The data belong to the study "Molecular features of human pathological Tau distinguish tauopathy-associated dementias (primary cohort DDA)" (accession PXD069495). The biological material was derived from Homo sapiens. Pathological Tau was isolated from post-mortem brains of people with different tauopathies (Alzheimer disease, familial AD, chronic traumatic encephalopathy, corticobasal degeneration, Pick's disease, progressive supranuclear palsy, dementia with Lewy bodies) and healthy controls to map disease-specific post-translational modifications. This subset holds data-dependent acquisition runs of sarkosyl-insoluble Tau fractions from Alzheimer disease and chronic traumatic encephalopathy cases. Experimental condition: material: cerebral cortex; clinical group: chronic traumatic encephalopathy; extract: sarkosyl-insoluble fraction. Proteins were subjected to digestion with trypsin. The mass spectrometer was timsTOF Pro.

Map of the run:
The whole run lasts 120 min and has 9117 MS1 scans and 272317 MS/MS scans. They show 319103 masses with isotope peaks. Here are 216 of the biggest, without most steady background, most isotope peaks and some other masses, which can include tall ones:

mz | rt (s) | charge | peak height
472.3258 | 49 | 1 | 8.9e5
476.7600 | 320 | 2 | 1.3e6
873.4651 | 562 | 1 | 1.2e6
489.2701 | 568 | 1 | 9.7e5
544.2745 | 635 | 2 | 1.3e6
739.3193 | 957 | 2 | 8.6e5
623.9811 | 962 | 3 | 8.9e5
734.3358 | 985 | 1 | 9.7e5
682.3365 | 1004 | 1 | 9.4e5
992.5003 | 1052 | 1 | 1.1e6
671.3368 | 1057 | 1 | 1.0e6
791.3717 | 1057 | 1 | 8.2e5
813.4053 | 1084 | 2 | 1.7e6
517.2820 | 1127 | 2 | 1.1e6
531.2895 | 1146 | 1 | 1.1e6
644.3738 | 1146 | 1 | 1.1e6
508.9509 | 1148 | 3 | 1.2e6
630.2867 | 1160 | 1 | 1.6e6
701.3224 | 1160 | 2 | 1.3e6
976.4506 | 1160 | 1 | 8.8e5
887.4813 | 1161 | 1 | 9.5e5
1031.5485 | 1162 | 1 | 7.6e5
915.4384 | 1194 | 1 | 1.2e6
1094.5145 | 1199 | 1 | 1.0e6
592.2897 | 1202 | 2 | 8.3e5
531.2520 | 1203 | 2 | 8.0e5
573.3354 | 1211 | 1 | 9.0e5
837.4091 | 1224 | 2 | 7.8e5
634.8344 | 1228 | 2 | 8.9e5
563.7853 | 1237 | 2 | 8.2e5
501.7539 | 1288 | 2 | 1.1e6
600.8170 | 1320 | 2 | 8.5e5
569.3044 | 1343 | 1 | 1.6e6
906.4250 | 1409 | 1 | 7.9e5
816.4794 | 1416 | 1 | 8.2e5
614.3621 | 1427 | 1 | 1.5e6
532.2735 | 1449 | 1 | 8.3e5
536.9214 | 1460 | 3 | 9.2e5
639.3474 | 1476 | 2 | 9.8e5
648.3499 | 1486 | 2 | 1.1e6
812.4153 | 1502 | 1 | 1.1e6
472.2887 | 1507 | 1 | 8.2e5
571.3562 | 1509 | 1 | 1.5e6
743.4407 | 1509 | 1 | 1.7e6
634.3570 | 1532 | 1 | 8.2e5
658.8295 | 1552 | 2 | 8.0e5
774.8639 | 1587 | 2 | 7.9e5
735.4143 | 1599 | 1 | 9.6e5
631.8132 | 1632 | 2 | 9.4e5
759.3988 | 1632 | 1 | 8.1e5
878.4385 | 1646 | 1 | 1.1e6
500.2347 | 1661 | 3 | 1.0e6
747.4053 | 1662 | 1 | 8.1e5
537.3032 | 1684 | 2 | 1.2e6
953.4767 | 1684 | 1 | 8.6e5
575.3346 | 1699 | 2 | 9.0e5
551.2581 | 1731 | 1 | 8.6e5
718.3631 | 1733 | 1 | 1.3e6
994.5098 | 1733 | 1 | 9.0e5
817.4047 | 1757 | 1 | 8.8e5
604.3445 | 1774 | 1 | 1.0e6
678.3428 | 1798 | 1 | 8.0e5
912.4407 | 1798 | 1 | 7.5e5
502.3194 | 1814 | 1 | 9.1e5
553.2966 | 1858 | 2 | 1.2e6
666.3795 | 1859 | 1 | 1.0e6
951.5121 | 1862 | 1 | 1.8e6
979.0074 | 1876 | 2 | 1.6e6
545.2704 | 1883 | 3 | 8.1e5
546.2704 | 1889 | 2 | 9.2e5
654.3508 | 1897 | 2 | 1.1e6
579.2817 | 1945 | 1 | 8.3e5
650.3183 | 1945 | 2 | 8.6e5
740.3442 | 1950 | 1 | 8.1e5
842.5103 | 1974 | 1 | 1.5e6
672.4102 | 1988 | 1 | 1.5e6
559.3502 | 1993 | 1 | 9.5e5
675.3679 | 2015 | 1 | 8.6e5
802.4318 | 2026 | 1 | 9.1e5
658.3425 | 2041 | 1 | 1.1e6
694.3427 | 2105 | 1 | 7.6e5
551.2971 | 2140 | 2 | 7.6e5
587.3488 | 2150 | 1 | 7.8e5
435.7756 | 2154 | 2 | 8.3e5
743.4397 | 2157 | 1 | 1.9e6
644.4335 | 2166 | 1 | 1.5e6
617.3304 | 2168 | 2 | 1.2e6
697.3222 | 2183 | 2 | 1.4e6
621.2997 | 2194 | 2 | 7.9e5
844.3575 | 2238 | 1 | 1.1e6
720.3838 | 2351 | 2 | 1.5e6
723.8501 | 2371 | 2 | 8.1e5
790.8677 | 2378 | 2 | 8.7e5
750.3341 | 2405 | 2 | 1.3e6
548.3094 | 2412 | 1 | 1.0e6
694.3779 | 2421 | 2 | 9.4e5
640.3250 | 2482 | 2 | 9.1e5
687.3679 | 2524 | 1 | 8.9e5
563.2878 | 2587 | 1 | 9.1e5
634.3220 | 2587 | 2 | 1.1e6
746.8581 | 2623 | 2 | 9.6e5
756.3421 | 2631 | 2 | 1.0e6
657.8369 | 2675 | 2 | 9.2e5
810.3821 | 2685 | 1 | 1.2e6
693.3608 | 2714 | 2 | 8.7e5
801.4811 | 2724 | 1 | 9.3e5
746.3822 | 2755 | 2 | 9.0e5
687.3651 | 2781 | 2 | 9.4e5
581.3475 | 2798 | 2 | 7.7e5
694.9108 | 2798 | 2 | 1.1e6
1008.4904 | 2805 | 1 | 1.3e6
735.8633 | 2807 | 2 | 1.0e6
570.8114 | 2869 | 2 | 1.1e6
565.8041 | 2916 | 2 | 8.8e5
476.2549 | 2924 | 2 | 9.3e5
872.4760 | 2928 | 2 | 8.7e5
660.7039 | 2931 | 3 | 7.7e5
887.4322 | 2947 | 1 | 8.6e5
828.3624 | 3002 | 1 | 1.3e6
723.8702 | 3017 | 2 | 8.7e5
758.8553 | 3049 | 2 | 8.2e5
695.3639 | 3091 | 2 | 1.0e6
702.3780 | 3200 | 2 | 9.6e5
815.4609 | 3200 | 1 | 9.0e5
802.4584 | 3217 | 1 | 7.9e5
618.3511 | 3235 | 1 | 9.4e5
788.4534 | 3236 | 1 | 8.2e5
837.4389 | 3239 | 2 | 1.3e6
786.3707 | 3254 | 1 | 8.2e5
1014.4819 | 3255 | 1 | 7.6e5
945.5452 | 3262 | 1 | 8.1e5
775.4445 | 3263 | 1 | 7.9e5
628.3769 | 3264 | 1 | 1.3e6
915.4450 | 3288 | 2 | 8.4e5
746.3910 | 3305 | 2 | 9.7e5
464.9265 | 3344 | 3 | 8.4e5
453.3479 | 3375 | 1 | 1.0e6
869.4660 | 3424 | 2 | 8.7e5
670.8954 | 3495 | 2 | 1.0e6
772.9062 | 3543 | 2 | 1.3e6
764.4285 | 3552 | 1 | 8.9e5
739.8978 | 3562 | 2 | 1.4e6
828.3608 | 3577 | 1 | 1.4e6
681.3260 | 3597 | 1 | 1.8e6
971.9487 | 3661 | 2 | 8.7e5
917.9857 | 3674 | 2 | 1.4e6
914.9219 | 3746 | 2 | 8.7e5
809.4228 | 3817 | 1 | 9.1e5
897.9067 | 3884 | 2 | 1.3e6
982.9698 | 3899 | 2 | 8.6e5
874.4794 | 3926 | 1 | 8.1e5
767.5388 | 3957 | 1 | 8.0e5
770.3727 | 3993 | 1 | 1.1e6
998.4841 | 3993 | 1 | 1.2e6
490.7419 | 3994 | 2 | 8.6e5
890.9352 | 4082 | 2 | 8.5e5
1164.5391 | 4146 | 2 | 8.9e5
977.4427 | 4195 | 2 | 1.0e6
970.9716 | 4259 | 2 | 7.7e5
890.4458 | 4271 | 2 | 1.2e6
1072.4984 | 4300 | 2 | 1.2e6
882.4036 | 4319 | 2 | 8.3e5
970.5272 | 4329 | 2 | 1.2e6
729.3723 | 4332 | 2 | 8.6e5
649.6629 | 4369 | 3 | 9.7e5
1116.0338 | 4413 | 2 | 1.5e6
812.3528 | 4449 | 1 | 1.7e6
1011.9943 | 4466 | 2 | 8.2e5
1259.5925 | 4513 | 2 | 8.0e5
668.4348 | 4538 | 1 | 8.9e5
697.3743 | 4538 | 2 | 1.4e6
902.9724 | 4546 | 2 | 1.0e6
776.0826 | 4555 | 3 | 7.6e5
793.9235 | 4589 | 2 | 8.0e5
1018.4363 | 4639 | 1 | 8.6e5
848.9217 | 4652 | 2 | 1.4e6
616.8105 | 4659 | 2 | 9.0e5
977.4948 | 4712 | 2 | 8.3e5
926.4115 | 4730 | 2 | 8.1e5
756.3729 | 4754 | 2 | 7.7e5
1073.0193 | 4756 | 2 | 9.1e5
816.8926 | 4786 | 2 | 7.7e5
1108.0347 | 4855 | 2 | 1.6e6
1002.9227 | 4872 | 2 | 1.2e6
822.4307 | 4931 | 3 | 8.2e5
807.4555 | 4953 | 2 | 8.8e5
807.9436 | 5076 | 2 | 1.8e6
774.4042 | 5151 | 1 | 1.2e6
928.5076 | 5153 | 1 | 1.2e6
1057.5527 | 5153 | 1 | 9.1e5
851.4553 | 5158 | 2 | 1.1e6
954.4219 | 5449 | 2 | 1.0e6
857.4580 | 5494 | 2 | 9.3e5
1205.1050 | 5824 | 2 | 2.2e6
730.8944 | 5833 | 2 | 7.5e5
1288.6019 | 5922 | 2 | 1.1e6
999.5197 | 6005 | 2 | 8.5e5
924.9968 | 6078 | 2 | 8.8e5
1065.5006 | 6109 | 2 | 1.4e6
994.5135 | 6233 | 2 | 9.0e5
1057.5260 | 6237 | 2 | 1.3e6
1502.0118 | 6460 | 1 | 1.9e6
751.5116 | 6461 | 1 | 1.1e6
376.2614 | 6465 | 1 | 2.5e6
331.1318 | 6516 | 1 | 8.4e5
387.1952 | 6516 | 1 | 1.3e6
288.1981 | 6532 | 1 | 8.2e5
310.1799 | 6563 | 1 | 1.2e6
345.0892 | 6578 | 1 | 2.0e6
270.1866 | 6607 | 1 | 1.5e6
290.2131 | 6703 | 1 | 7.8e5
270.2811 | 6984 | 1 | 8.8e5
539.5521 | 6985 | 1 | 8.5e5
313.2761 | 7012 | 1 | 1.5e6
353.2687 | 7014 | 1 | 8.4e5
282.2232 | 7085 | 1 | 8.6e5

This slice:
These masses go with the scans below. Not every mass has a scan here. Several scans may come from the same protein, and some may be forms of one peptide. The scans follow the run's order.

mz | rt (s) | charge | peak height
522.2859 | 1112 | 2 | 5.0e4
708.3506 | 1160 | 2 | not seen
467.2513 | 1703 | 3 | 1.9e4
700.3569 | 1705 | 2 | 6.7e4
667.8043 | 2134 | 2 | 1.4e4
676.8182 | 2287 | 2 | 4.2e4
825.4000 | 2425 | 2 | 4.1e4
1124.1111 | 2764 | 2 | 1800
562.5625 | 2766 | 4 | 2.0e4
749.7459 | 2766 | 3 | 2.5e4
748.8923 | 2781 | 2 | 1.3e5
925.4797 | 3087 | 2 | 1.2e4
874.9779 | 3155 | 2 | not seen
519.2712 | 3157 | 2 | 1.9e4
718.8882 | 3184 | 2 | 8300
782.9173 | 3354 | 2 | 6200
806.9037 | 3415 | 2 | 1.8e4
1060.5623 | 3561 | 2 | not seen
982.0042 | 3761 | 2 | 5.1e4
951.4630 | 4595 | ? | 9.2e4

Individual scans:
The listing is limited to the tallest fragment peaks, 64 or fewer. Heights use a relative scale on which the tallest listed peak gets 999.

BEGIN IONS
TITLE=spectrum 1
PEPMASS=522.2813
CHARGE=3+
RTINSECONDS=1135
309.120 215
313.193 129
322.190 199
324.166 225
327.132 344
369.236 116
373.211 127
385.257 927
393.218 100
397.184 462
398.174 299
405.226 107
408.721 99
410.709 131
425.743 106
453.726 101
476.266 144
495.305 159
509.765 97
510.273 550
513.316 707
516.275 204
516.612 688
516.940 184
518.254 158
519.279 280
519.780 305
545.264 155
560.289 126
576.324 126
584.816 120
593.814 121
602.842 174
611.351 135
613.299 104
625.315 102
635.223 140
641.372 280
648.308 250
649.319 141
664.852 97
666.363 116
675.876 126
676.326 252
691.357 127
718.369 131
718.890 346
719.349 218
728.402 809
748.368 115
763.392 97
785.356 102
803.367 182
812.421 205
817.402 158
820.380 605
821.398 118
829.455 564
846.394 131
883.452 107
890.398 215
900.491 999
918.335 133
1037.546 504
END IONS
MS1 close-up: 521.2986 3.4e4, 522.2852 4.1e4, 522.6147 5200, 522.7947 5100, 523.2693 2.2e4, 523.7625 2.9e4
Suggested sequence: QSQALHATSQQPLR (0.99)
Interpreted peaks: 322.19 [internal-ALH]; 324.17 [b6-H2O²⁺]; 327.13 [b3-NH3]; 385.26 [y3]; 397.18 [b4-H2O]; 398.17 [b4-NH3]; 453.73 [b9-H2O²⁺]; 495.31 [y4-H2O]; 510.27 [b5-H2O]; 513.32 [y4]; 516.28 [prec-H2O³⁺]; 516.61 [prec-NH3³⁺]; 518.25 [b10-NH3²⁺]; 519.28 [y9²⁺]; 519.78 [y9²⁺ iso1]; 641.37 [y5]; 648.31 [b6-NH3]; 666.36 [y12-H2O²⁺]; 718.37 [b7-H2O]; 718.89 [y13²⁺]; 719.35 [b7-NH3]; 728.40 [y6]; 812.42 [y7-NH3]; 829.46 [y7]; 883.45 [y8-NH3]; 900.49 [y8]; 1037.55 [y9]

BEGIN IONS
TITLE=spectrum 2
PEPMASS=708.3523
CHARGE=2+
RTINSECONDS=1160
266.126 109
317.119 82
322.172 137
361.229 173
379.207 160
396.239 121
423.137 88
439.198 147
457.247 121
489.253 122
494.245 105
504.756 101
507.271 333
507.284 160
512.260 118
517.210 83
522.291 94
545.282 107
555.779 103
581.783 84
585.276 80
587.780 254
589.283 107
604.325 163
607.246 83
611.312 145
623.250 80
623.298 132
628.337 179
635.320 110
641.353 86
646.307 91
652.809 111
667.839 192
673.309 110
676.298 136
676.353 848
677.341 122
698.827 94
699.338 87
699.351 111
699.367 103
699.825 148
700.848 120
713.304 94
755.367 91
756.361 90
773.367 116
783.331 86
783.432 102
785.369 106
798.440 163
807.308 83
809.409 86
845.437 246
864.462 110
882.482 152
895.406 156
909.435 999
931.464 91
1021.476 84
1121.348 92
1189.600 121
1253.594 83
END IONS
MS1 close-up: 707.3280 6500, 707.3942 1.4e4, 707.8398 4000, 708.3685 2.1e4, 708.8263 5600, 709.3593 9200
Suggested sequence: IGAHQP(ox)GMSLSSSK (0.55) or IGAHQPGM(ox)SLSSSK (0.45)
Interpreted peaks (best match): 266.13 [internal-GAH]; 379.21 [b4]; 439.20 [b9-H2O²⁺]; 489.25 [b5-H2O]; 504.76 [b10²⁺]; 507.27 [b5]; 587.78 [y11²⁺]; 623.30 [y12²⁺]; 677.34 [b7]; 699.35 [prec-H2O²⁺]; 699.83 [prec-NH3²⁺]; 895.41 [b9]; 909.44 [y9]

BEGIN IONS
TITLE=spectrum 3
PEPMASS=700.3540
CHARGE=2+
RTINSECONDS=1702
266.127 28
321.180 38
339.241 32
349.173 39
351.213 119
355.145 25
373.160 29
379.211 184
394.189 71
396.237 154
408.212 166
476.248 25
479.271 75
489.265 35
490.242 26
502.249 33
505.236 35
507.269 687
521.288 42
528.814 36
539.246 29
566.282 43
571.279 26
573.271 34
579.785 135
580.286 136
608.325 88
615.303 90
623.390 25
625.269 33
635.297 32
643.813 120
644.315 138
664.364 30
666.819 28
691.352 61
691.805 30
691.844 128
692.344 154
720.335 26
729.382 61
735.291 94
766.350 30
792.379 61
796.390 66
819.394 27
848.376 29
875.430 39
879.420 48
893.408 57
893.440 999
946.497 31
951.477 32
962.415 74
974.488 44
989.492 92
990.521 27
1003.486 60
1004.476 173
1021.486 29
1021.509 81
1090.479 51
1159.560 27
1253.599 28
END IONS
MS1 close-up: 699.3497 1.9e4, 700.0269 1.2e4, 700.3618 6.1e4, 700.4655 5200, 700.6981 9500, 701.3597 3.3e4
Suggested sequence: IGAHQPGMSLSSSK (0.99)
Interpreted peaks: 266.13 [internal-HQ]; 321.18 [y3]; 351.21 [a4]; 379.21 [b4]; 408.21 [y4]; 479.27 [a5]; 489.27 [b5-H2O]; 490.24 [b5-NH3]; 502.25 [y10-H2O²⁺]; 507.27 [b5]; 521.29 [y5]; 571.28 [y11-NH3²⁺]; 573.27 [internal-PGMSLS]; 579.79 [y11²⁺]; 580.29 [y11²⁺ iso1]; 608.33 [y6]; 615.30 [y12²⁺]; 635.30 [y13-NH3²⁺]; 643.81 [y13²⁺]; 644.32 [b7-NH3]; 691.35 [prec-H2O²⁺]; 691.84 [prec-NH3²⁺]; 692.34 [prec-NH3²⁺ iso1]; 792.38 [b8]; 796.39 [y8]; 875.43 [y9-H2O]; 879.42 [b9]; 893.44 [y9]; 974.49 [b10-H2O]; 1003.49 [y10-H2O]; 1004.48 [y10-NH3]; 1021.51 [y10]; 1253.60 [b13]

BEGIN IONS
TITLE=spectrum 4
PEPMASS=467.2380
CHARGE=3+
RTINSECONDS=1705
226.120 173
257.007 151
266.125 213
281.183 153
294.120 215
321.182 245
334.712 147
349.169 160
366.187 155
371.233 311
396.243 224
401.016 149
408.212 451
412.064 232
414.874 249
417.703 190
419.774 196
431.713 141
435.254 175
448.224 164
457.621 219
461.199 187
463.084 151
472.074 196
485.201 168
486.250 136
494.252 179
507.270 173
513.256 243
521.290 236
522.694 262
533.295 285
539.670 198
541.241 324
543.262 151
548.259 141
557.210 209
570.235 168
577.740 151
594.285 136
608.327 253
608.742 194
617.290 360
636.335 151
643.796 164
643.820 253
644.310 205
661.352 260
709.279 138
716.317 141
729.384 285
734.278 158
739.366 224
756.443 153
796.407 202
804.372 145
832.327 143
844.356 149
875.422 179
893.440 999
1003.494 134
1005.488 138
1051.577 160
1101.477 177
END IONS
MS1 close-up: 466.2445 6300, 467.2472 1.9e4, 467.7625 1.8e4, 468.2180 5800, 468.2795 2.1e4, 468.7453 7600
The same neutral mass as scan 3, at another charge and at about the same time. The peaks in common include scan 3's b5, y3, y4, y5, y6, y9 and y13²⁺.
Suggested sequence: IGAHQPGMSLSSSK (0.99)
Interpreted peaks: 266.13 [internal-GAH]; 321.18 [y3]; 408.21 [y4]; 507.27 [b5]; 521.29 [y5]; 608.33 [y6]; 643.82 [y13²⁺]; 644.31 [b7-NH3]; 661.35 [b7]; 739.37 [y7]; 875.42 [y9-H2O]; 893.44 [y9]; 1003.49 [y10-H2O]

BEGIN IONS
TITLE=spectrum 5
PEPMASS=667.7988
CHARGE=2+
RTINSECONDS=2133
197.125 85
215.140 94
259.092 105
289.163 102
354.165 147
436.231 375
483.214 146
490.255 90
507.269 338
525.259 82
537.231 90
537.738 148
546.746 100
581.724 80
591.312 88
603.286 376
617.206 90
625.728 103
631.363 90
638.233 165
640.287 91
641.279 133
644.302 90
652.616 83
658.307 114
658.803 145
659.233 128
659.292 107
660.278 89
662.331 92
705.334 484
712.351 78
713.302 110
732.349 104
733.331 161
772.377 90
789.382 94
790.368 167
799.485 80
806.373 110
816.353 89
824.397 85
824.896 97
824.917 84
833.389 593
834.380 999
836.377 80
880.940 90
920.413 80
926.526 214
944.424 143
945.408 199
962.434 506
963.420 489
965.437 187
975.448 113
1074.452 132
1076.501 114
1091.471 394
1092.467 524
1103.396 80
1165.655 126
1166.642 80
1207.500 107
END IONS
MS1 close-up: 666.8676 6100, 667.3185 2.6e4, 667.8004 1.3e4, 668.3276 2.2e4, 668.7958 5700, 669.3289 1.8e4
Suggested sequence: ELEEETN(-nh3)AFNR (0.75)
Interpreted peaks: 215.14 [a2]; 259.09 [internal-EE]; 289.16 [y2]; 354.17 [b3-H2O]; 436.23 [y3]; 483.21 [b4-H2O]; 507.27 [y4]; 659.29 [prec-NH3²⁺]; 705.33 [y6]; 713.30 [b6-H2O]; 834.38 [y7]; 945.41 [y8-H2O]; 963.42 [y8]; 1074.45 [y9-H2O]; 1092.47 [y9]

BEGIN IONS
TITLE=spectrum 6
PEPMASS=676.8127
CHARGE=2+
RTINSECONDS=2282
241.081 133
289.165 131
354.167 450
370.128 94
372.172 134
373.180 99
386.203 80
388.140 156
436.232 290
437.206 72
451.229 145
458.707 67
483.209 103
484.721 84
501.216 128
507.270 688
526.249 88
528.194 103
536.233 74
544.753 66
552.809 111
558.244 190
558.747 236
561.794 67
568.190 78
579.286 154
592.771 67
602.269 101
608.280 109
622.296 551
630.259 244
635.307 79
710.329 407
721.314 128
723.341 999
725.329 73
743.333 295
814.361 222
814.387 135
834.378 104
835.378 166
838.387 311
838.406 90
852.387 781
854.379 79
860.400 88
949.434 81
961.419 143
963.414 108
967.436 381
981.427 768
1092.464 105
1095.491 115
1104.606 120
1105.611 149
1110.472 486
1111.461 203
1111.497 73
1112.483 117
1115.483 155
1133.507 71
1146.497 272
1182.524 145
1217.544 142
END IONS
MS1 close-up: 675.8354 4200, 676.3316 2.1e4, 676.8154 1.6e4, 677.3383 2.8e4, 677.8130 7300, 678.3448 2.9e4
Suggested sequence: ELEEETN(deam)AFNR (0.90)
Interpreted peaks: 289.17 [y2]; 354.17 [b3-H2O]; 372.17 [b3]; 436.23 [y3]; 483.21 [b4-H2O]; 501.22 [b4]; 507.27 [y4]; 602.27 [a5]; 622.30 [y5]; 630.26 [b5]; 723.34 [y6]; 834.38 [y7-H2O]; 852.39 [y7]; 963.41 [y8-H2O]; 981.43 [y8]; 1092.46 [y9-H2O]; 1110.47 [y9]

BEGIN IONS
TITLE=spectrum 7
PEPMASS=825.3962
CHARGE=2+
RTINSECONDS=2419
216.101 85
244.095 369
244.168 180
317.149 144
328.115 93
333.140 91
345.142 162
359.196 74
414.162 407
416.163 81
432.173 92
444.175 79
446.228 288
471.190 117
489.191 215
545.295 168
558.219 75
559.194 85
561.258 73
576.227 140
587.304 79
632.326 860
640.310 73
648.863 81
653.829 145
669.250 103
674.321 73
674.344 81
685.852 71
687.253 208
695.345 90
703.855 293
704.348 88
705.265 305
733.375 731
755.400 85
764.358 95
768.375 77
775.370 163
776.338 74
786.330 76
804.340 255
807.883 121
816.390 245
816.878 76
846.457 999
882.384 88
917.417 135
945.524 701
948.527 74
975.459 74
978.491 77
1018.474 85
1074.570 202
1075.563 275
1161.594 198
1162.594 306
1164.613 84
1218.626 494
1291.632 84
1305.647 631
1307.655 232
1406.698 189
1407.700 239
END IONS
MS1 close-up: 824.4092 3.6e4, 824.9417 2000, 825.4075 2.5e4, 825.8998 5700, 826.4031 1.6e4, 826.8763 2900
Suggested sequence: NETSGSEVLTSVSDPK (0.99)
Interpreted peaks: 216.10 [a2]; 244.10 [b2]; 244.17 [y2]; 317.15 [a3]; 328.12 [b3-NH3]; 333.14 [internal-TSGS]; 345.14 [b3]; 359.20 [y3]; 414.16 [b4-H2O]; 432.17 [b4]; 446.23 [y4]; 471.19 [b5-H2O]; 489.19 [b5]; 545.30 [y5]; 558.22 [b6-H2O]; 559.19 [b6-NH3]; 576.23 [b6]; 632.33 [y6]; 687.25 [b7-H2O]; 695.35 [y14-NH3²⁺]; 703.86 [y14²⁺]; 705.27 [b7]; 733.38 [y7]; 768.38 [y15²⁺]; 776.34 [a8]; 786.33 [b8-H2O]; 804.34 [b8]; 816.39 [prec-H2O²⁺]; 816.88 [prec-NH3²⁺]; 846.46 [y8]; 917.42 [b9]; 945.52 [y9]; 1018.47 [b10]; 1074.57 [y10]; 1161.59 [y11]; 1218.63 [y12]; 1305.65 [y13]; 1406.70 [y14]; 1407.70 [y14 iso1]

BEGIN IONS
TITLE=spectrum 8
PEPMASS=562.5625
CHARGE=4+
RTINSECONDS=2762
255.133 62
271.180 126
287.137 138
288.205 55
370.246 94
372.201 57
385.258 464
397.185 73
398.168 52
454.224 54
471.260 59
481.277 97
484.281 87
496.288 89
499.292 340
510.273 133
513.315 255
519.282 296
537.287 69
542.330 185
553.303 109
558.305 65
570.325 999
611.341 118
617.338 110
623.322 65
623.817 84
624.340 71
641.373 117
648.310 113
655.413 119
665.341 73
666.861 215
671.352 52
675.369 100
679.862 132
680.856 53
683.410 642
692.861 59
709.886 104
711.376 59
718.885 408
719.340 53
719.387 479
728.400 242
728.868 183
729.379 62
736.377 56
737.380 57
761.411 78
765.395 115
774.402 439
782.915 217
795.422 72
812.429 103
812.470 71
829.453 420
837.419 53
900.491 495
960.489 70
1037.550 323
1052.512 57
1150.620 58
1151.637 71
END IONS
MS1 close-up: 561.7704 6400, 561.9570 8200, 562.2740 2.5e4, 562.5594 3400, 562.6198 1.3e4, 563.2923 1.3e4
Relative to scan 1, the neutral mass is about 682.40 Da heavier. Recurring here: that scan's y4, y5, y6, y7, y8, y9, y9²⁺ and y13²⁺.
Suggested sequence: KAAVEALQSQALHATSQQPLR (0.99)
Interpreted peaks: 271.18 [b3]; 287.14 [internal-SQA]; 288.21 [y2]; 370.25 [b4]; 385.26 [y3]; 397.19 [internal-HATS]; 481.28 [b5-H2O]; 496.29 [y4-NH3]; 499.29 [b5]; 510.27 [y9-H2O²⁺]; 513.32 [y4]; 519.28 [y9²⁺]; 542.33 [a6]; 553.30 [b6-NH3]; 558.31 [prec-NH3⁴⁺]; 570.33 [b6]; 611.34 [y11²⁺]; 641.37 [y5]; 655.41 [a7]; 666.86 [y12-NH3²⁺]; 675.37 [y12²⁺]; 683.41 [b7]; 709.89 [b14²⁺]; 711.38 [y6-NH3]; 718.89 [y13²⁺]; 719.39 [y13²⁺ iso1]; 728.40 [y6]; 774.40 [y14-NH3²⁺]; 782.92 [y14²⁺]; 795.42 [b16-NH3²⁺]; 812.43 [y7-NH3]; 829.45 [y7]; 900.49 [y8]; 1037.55 [y9]

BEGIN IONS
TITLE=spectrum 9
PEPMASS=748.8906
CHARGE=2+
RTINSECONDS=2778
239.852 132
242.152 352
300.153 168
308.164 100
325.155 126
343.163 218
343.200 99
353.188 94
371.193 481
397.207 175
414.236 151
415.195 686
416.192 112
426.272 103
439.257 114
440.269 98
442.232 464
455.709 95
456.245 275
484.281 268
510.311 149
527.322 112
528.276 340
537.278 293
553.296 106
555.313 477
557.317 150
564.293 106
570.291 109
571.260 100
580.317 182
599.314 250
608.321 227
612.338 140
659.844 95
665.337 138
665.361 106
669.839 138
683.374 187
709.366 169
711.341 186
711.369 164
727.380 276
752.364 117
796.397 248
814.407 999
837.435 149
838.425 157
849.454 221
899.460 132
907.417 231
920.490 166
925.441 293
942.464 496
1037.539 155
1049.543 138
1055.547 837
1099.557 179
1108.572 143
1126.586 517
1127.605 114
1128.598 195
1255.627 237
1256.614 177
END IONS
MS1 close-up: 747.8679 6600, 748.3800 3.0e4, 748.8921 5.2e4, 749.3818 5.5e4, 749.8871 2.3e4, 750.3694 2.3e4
Suggested sequence: AAVEALQSQALHATS (0.99)
Interpreted peaks: 242.15 [b3]; 343.20 [a4]; 353.19 [b4-H2O]; 371.19 [b4]; 414.24 [a5]; 415.20 [y4]; 442.23 [b5]; 527.32 [a6]; 528.28 [y5]; 555.31 [b6]; 599.31 [y6]; 665.36 [b7-H2O]; 683.37 [b7]; 709.37 [y7-H2O]; 727.38 [y7]; 796.40 [y8-H2O]; 814.41 [y8]; 925.44 [y9-NH3]; 942.46 [y9]; 1037.54 [y10-H2O]; 1055.55 [y10]; 1108.57 [y11-H2O]; 1126.59 [y11]; 1255.63 [y12]

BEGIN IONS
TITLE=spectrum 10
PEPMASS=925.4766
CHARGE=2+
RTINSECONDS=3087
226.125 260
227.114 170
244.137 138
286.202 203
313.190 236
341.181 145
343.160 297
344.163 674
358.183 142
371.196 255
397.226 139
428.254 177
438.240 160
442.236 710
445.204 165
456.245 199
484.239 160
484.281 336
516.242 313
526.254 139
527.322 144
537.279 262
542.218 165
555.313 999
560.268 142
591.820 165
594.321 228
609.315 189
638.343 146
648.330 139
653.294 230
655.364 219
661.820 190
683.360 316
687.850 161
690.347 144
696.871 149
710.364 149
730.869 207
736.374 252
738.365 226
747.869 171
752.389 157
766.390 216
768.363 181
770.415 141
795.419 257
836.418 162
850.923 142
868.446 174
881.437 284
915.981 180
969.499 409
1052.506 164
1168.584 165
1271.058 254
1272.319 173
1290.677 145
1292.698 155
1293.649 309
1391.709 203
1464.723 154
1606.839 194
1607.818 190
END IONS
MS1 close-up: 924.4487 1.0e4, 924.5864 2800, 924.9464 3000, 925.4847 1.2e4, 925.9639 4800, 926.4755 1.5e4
Relative to scan 9, this peptide measures about 353.17 Da heavier. Shared peaks include that scan's b4, b5, b6 and b7. Moved by the same mass: scan 9's y4 to 768.36 (y7 here), y5 to 881.44 (y8 here).
Suggested sequence: AAVEALQSQALHATSQQP (0.99)
Interpreted peaks: 371.20 [b4]; 442.24 [b5]; 445.20 [internal-TSQQ]; 527.32 [a6]; 555.31 [b6]; 560.27 [y5]; 648.33 [y12²⁺]; 683.36 [b7]; 687.85 [b14-NH3²⁺]; 730.87 [b15-H2O²⁺]; 752.39 [b8-H2O]; 768.36 [y7]; 770.42 [b8]; 881.44 [y8]; 969.50 [b10]; 1290.68 [b13]; 1391.71 [b14]; 1606.84 [b16]

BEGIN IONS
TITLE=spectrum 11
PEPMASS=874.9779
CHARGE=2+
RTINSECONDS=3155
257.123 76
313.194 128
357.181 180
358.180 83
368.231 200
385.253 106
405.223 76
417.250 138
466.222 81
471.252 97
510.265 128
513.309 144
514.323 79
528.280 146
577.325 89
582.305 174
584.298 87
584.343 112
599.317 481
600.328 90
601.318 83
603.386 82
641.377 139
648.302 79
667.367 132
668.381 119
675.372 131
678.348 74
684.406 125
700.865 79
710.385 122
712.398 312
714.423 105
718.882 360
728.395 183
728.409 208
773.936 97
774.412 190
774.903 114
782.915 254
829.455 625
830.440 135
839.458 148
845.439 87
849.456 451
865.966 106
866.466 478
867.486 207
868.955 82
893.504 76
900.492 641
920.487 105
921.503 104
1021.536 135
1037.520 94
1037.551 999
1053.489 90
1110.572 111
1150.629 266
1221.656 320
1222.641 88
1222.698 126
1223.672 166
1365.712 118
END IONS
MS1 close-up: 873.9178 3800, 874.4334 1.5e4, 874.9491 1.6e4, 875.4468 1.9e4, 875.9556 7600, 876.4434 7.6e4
Against scan 1, the neutral mass is about 184.12 Da heavier. Shared peaks include scan 1's y3, y4, y5, y6, y7, y8, y9 and y13²⁺.
Suggested sequence: ALQSQALHATSQQPLR (0.99)
Interpreted peaks: 257.12 [internal-QQ]; 368.23 [y3-NH3]; 385.25 [y3]; 510.27 [b5-H2O]; 513.31 [y4]; 528.28 [b5]; 599.32 [b6]; 641.38 [y5]; 675.37 [y12²⁺]; 684.41 [a7]; 710.39 [y6-H2O]; 712.40 [b7]; 718.88 [y13²⁺]; 728.41 [y6]; 774.41 [y14-NH3²⁺]; 782.92 [y14²⁺]; 829.46 [y7]; 830.44 [y15-H2O²⁺]; 839.46 [y15²⁺]; 849.46 [b8]; 865.97 [prec-H2O²⁺]; 866.47 [prec-NH3²⁺]; 900.49 [y8]; 920.49 [b9]; 1021.54 [b10]; 1037.55 [y9]; 1150.63 [y10]; 1221.66 [y11]

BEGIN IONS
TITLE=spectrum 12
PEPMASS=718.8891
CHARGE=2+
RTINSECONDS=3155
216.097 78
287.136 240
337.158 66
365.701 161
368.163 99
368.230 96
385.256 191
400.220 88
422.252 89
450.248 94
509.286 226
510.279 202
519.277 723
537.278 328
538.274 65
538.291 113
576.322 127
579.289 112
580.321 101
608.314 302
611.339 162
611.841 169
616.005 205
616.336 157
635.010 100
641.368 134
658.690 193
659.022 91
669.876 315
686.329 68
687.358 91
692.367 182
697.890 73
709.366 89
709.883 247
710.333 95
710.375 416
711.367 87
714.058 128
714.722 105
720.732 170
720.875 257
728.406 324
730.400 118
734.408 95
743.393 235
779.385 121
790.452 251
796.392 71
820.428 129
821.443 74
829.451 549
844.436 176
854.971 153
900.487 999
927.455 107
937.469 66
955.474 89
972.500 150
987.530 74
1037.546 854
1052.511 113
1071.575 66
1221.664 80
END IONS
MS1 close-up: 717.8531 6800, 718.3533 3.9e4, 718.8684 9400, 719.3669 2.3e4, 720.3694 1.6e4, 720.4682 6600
Against scan 1, the neutral mass is about 128.06 Da lighter. Recurring here: that scan's y3, y5, y6, y7, y8, y9 and y9²⁺.
Suggested sequence: SQALHATSQQPLR (0.99)
Interpreted peaks: 216.10 [b2]; 287.14 [b3]; 368.23 [y3-NH3]; 385.26 [y3]; 400.22 [b4]; 450.25 [internal-QALH]; 509.29 [a5]; 519.28 [y9²⁺]; 537.28 [b5]; 580.32 [a6]; 608.31 [b6]; 611.34 [y11²⁺]; 611.84 [y11²⁺ iso1]; 641.37 [y5]; 709.37 [b7]; 709.88 [prec-H2O²⁺]; 710.38 [prec-NH3²⁺]; 728.41 [y6]; 796.39 [b8]; 829.45 [y7]; 900.49 [y8]; 1037.55 [y9]; 1052.51 [b10]; 1221.66 [y11]

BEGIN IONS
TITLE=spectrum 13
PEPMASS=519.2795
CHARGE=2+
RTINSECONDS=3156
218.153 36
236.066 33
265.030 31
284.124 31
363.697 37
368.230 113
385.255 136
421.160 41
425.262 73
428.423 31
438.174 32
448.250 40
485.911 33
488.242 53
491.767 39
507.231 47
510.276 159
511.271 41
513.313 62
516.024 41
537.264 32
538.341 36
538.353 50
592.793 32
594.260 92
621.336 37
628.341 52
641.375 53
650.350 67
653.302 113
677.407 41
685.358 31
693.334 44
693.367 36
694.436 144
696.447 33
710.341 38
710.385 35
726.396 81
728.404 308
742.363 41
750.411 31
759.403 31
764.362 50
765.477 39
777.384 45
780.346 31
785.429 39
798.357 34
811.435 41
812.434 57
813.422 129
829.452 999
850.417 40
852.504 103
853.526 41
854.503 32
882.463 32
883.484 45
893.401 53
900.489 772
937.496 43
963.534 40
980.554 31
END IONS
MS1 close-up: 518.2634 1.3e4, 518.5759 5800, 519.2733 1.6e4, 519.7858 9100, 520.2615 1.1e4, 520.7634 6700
Compared with scan 12, the neutral mass is about 399.22 Da lighter. Shared peaks include scan 12's y3, y5, y6, y7 and y8. Moved by the same mass: that scan's b10 to 653.30 (b6 here).
Suggested sequence: HATSQQPLR (0.99)
Interpreted peaks: 368.23 [y3-NH3]; 385.26 [y3]; 507.23 [b5-H2O]; 510.28 [prec-H2O²⁺]; 513.31 [y4]; 641.38 [y5]; 653.30 [b6]; 710.39 [y6-H2O]; 728.40 [y6]; 811.44 [y7-H2O]; 812.43 [y7-NH3]; 829.45 [y7]; 900.49 [y8]

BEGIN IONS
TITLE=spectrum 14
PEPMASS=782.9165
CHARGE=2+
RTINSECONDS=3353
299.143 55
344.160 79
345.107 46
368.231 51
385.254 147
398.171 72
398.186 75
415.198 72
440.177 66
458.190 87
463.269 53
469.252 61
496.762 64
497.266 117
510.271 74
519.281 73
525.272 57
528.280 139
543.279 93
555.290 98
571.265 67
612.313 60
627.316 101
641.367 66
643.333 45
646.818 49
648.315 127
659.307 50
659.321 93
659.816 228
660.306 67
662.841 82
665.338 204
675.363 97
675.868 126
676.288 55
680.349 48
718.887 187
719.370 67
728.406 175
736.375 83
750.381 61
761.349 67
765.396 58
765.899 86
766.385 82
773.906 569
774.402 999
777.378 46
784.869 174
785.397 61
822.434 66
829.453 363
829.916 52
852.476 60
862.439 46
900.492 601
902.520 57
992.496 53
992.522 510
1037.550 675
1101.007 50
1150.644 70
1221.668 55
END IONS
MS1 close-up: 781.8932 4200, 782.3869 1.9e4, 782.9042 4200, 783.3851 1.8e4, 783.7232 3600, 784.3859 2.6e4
The same neutral mass as scan 1, at another charge, but 37 min later. Recurring here: that scan's y3, y5, y6, y7, y8, y9, y9²⁺ and y13²⁺.
Suggested sequence: QSQALHATSQQPLR (0.99)
Interpreted peaks: 344.16 [b3]; 368.23 [y3-NH3]; 385.25 [y3]; 398.17 [b4-NH3]; 415.20 [b4]; 510.27 [b5-H2O]; 519.28 [y9²⁺]; 528.28 [b5]; 641.37 [y5]; 648.32 [b6-NH3]; 665.34 [b6]; 675.36 [y12²⁺]; 675.87 [y12²⁺ iso1]; 718.89 [y13²⁺]; 728.41 [y6]; 736.38 [b7]; 773.91 [prec-H2O²⁺]; 774.40 [prec-NH3²⁺]; 829.45 [y7]; 900.49 [y8]; 1037.55 [y9]; 1150.64 [y10]; 1221.67 [y11]

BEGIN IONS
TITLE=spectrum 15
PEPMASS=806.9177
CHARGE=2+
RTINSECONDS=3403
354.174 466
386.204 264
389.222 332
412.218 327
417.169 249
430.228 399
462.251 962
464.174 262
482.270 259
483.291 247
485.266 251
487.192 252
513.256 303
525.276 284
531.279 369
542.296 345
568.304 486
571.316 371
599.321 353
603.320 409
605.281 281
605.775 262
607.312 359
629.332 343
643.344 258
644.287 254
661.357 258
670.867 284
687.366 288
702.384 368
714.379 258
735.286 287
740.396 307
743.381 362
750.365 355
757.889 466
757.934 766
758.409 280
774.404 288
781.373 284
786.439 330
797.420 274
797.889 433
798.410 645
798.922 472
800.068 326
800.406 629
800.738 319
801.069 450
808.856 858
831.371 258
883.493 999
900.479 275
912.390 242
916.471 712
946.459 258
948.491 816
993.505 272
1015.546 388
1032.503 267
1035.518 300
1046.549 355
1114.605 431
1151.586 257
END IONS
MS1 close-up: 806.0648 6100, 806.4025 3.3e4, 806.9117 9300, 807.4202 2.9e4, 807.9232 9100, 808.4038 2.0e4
Suggested sequence: LRPDFGGPPVDVGMR (0.90)
Interpreted peaks: 462.25 [y4]; 482.27 [b4]; 629.33 [b5]; 743.38 [b7]; 750.37 [y14²⁺]; 798.41 [prec-NH3²⁺]; 1151.59 [b11]

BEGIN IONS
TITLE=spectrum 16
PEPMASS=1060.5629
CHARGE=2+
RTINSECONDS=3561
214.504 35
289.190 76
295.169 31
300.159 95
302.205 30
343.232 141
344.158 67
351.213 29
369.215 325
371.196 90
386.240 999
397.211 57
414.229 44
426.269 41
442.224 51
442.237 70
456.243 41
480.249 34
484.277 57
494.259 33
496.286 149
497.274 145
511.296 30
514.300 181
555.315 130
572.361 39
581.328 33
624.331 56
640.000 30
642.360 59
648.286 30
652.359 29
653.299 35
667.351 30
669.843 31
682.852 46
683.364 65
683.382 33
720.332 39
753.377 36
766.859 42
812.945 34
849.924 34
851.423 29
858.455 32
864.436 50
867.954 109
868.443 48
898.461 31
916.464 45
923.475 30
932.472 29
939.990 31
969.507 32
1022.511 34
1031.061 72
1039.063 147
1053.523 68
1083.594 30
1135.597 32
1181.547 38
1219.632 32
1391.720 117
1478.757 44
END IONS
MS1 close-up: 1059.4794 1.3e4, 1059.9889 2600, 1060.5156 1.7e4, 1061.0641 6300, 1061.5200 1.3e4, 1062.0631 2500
Compared with scan 10, this peptide measures about 270.17 Da heavier. The peaks in common include that scan's b4, b5, b6, b7, b10 and b14.
Suggested sequence: AAVEALQSQALHATSQQPLR(cit) (0.90)
Interpreted peaks: 289.19 [y2]; 300.16 [internal-AVE]; 344.16 [internal-QSQ]; 369.22 [y3-NH3]; 371.20 [b4]; 386.24 [y3]; 442.22 [b5]; 496.29 [y4-H2O]; 497.27 [y4-NH3]; 514.30 [y4]; 555.32 [b6]; 642.36 [y5]; 667.35 [y12-NH3²⁺]; 683.36 [b7]; 753.38 [b8-NH3]; 867.95 [b17²⁺]; 898.46 [b9]; 916.46 [b18²⁺]; 939.99 [y17²⁺]; 969.51 [b10]; 1219.63 [b12]; 1391.72 [b14]; 1478.76 [b15]

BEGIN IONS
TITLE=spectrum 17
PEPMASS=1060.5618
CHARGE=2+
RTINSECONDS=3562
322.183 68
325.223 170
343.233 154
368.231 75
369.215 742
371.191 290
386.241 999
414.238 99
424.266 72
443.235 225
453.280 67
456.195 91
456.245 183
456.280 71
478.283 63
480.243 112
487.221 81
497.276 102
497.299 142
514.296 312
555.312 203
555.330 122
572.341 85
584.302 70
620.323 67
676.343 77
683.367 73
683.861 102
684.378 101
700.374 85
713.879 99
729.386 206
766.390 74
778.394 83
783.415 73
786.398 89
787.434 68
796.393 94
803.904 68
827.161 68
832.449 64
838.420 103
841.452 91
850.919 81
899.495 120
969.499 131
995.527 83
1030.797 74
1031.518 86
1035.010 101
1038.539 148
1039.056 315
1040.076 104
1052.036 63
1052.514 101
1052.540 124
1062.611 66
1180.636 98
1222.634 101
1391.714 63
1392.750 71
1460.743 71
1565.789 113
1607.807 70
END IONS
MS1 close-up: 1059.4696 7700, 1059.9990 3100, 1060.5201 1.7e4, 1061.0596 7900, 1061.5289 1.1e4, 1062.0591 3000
Suggested sequence: AAVEALQSQALHATSQQPLR(cit) (0.40)
Interpreted peaks: 322.18 [internal-ALH]; 368.23 [y3-H2O]; 369.22 [y3-NH3]; 371.19 [b4]; 386.24 [y3]; 497.28 [y4-NH3]; 514.30 [y4]; 555.31 [b6]; 683.37 [b7]; 729.39 [y6]; 783.42 [y14²⁺]; 803.90 [b16²⁺]; 969.50 [b10]; 1038.54 [y9]; 1052.04 [prec-NH3²⁺]; 1052.54 [prec-NH3²⁺ iso1]; 1222.63 [y11]; 1391.71 [b14]; 1460.74 [b15-H2O]; 1565.79 [y14]

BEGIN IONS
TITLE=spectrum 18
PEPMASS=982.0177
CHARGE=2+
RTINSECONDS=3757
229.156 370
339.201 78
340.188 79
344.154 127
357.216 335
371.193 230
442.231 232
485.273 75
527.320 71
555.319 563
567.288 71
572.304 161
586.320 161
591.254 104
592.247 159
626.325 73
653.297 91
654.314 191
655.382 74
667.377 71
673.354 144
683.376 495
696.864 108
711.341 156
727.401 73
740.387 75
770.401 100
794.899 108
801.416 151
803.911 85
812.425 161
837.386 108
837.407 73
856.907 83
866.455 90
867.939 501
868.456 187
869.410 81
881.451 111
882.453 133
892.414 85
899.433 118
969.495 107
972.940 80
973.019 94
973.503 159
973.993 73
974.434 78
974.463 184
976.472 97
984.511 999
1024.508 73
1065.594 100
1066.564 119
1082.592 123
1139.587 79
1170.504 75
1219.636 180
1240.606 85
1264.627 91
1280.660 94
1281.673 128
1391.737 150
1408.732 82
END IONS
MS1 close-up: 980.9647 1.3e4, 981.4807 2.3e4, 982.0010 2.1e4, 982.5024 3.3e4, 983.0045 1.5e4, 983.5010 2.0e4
Relative to scan 10, this peptide measures about 113.08 Da heavier. Recurring here: scan 10's b4, b5, b6, b7, b8, b10 and b14. Moved by the same mass: that scan's y5 to 673.35 (y6 here), y7 to 881.45 (y8 here).
Suggested sequence: AAVEALQSQALHATSQQPL (0.99)
Interpreted peaks: 229.16 [y2]; 339.20 [y3-H2O]; 340.19 [y3-NH3]; 357.22 [y3]; 371.19 [b4]; 442.23 [b5]; 485.27 [y4]; 527.32 [a6]; 555.32 [b6]; 572.30 [y5]; 655.38 [a7]; 673.35 [y6]; 683.38 [b7]; 770.40 [b8]; 794.90 [b16-H2O²⁺]; 803.91 [b16²⁺]; 867.94 [b17²⁺]; 881.45 [y8]; 969.50 [b10]; 973.02 [prec-H2O²⁺]; 973.50 [prec-NH3²⁺]; 1082.59 [b11]; 1219.64 [b12]; 1280.66 [y12]; 1281.67 [y12 iso1]; 1391.74 [b14]; 1408.73 [y13]

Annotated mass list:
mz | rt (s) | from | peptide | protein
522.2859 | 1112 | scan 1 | QSQALHATSQQPLR | SEPTIN8
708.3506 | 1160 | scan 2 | IGAHQP(ox)GMSLSSSK (site uncertain) | SEPTIN8
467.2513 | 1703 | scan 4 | IGAHQPGMSLSSSK | SEPTIN8
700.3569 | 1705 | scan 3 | IGAHQPGMSLSSSK | SEPTIN8
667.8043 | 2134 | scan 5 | ELEEETN(-nh3)AFNR (uncertain) | SEPTIN8, if the peptide is right
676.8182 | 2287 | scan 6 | ELEEETN(deam)AFNR | SEPTIN8
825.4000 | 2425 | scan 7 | NETSGSEVLTSVSDPK | GABRB1
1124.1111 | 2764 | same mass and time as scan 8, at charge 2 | KAAVEALQSQALHATSQQPLR | SEPTIN8
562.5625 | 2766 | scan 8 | KAAVEALQSQALHATSQQPLR | SEPTIN8
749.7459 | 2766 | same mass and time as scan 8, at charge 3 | KAAVEALQSQALHATSQQPLR | SEPTIN8
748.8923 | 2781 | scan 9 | AAVEALQSQALHATS | SEPTIN8
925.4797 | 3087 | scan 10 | AAVEALQSQALHATSQQP | SEPTIN8
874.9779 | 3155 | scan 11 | ALQSQALHATSQQPLR | SEPTIN8
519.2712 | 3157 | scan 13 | HATSQQPLR | SEPTIN8
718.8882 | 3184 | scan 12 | SQALHATSQQPLR | SEPTIN8
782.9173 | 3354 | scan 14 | QSQALHATSQQPLR | SEPTIN8
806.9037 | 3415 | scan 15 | LRPDFGGPPVDVGMR | GABRB1
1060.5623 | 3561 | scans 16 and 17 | AAVEALQSQALHATSQQPLR(cit) | SEPTIN8
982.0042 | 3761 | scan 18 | AAVEALQSQALHATSQQPL | SEPTIN8
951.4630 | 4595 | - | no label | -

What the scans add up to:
- Scans 1, 2, 3, 4, 6, 8, 9, 10, 11, 12, 13, 14, 16 and 18: 11 peptides of Septin-8 (SEPTIN8, Q92599). These scans cover residues 390-400, 402-422 and 433-446 of its 483 residues. Scans 5 and 17 may belong here too.
- Scans 7 and 15: 2 peptides of Gamma-aminobutyric acid receptor subunit beta-1 (GABRB1, P18505). These scans cover residues 52-66 and 376-391 of its 474 residues.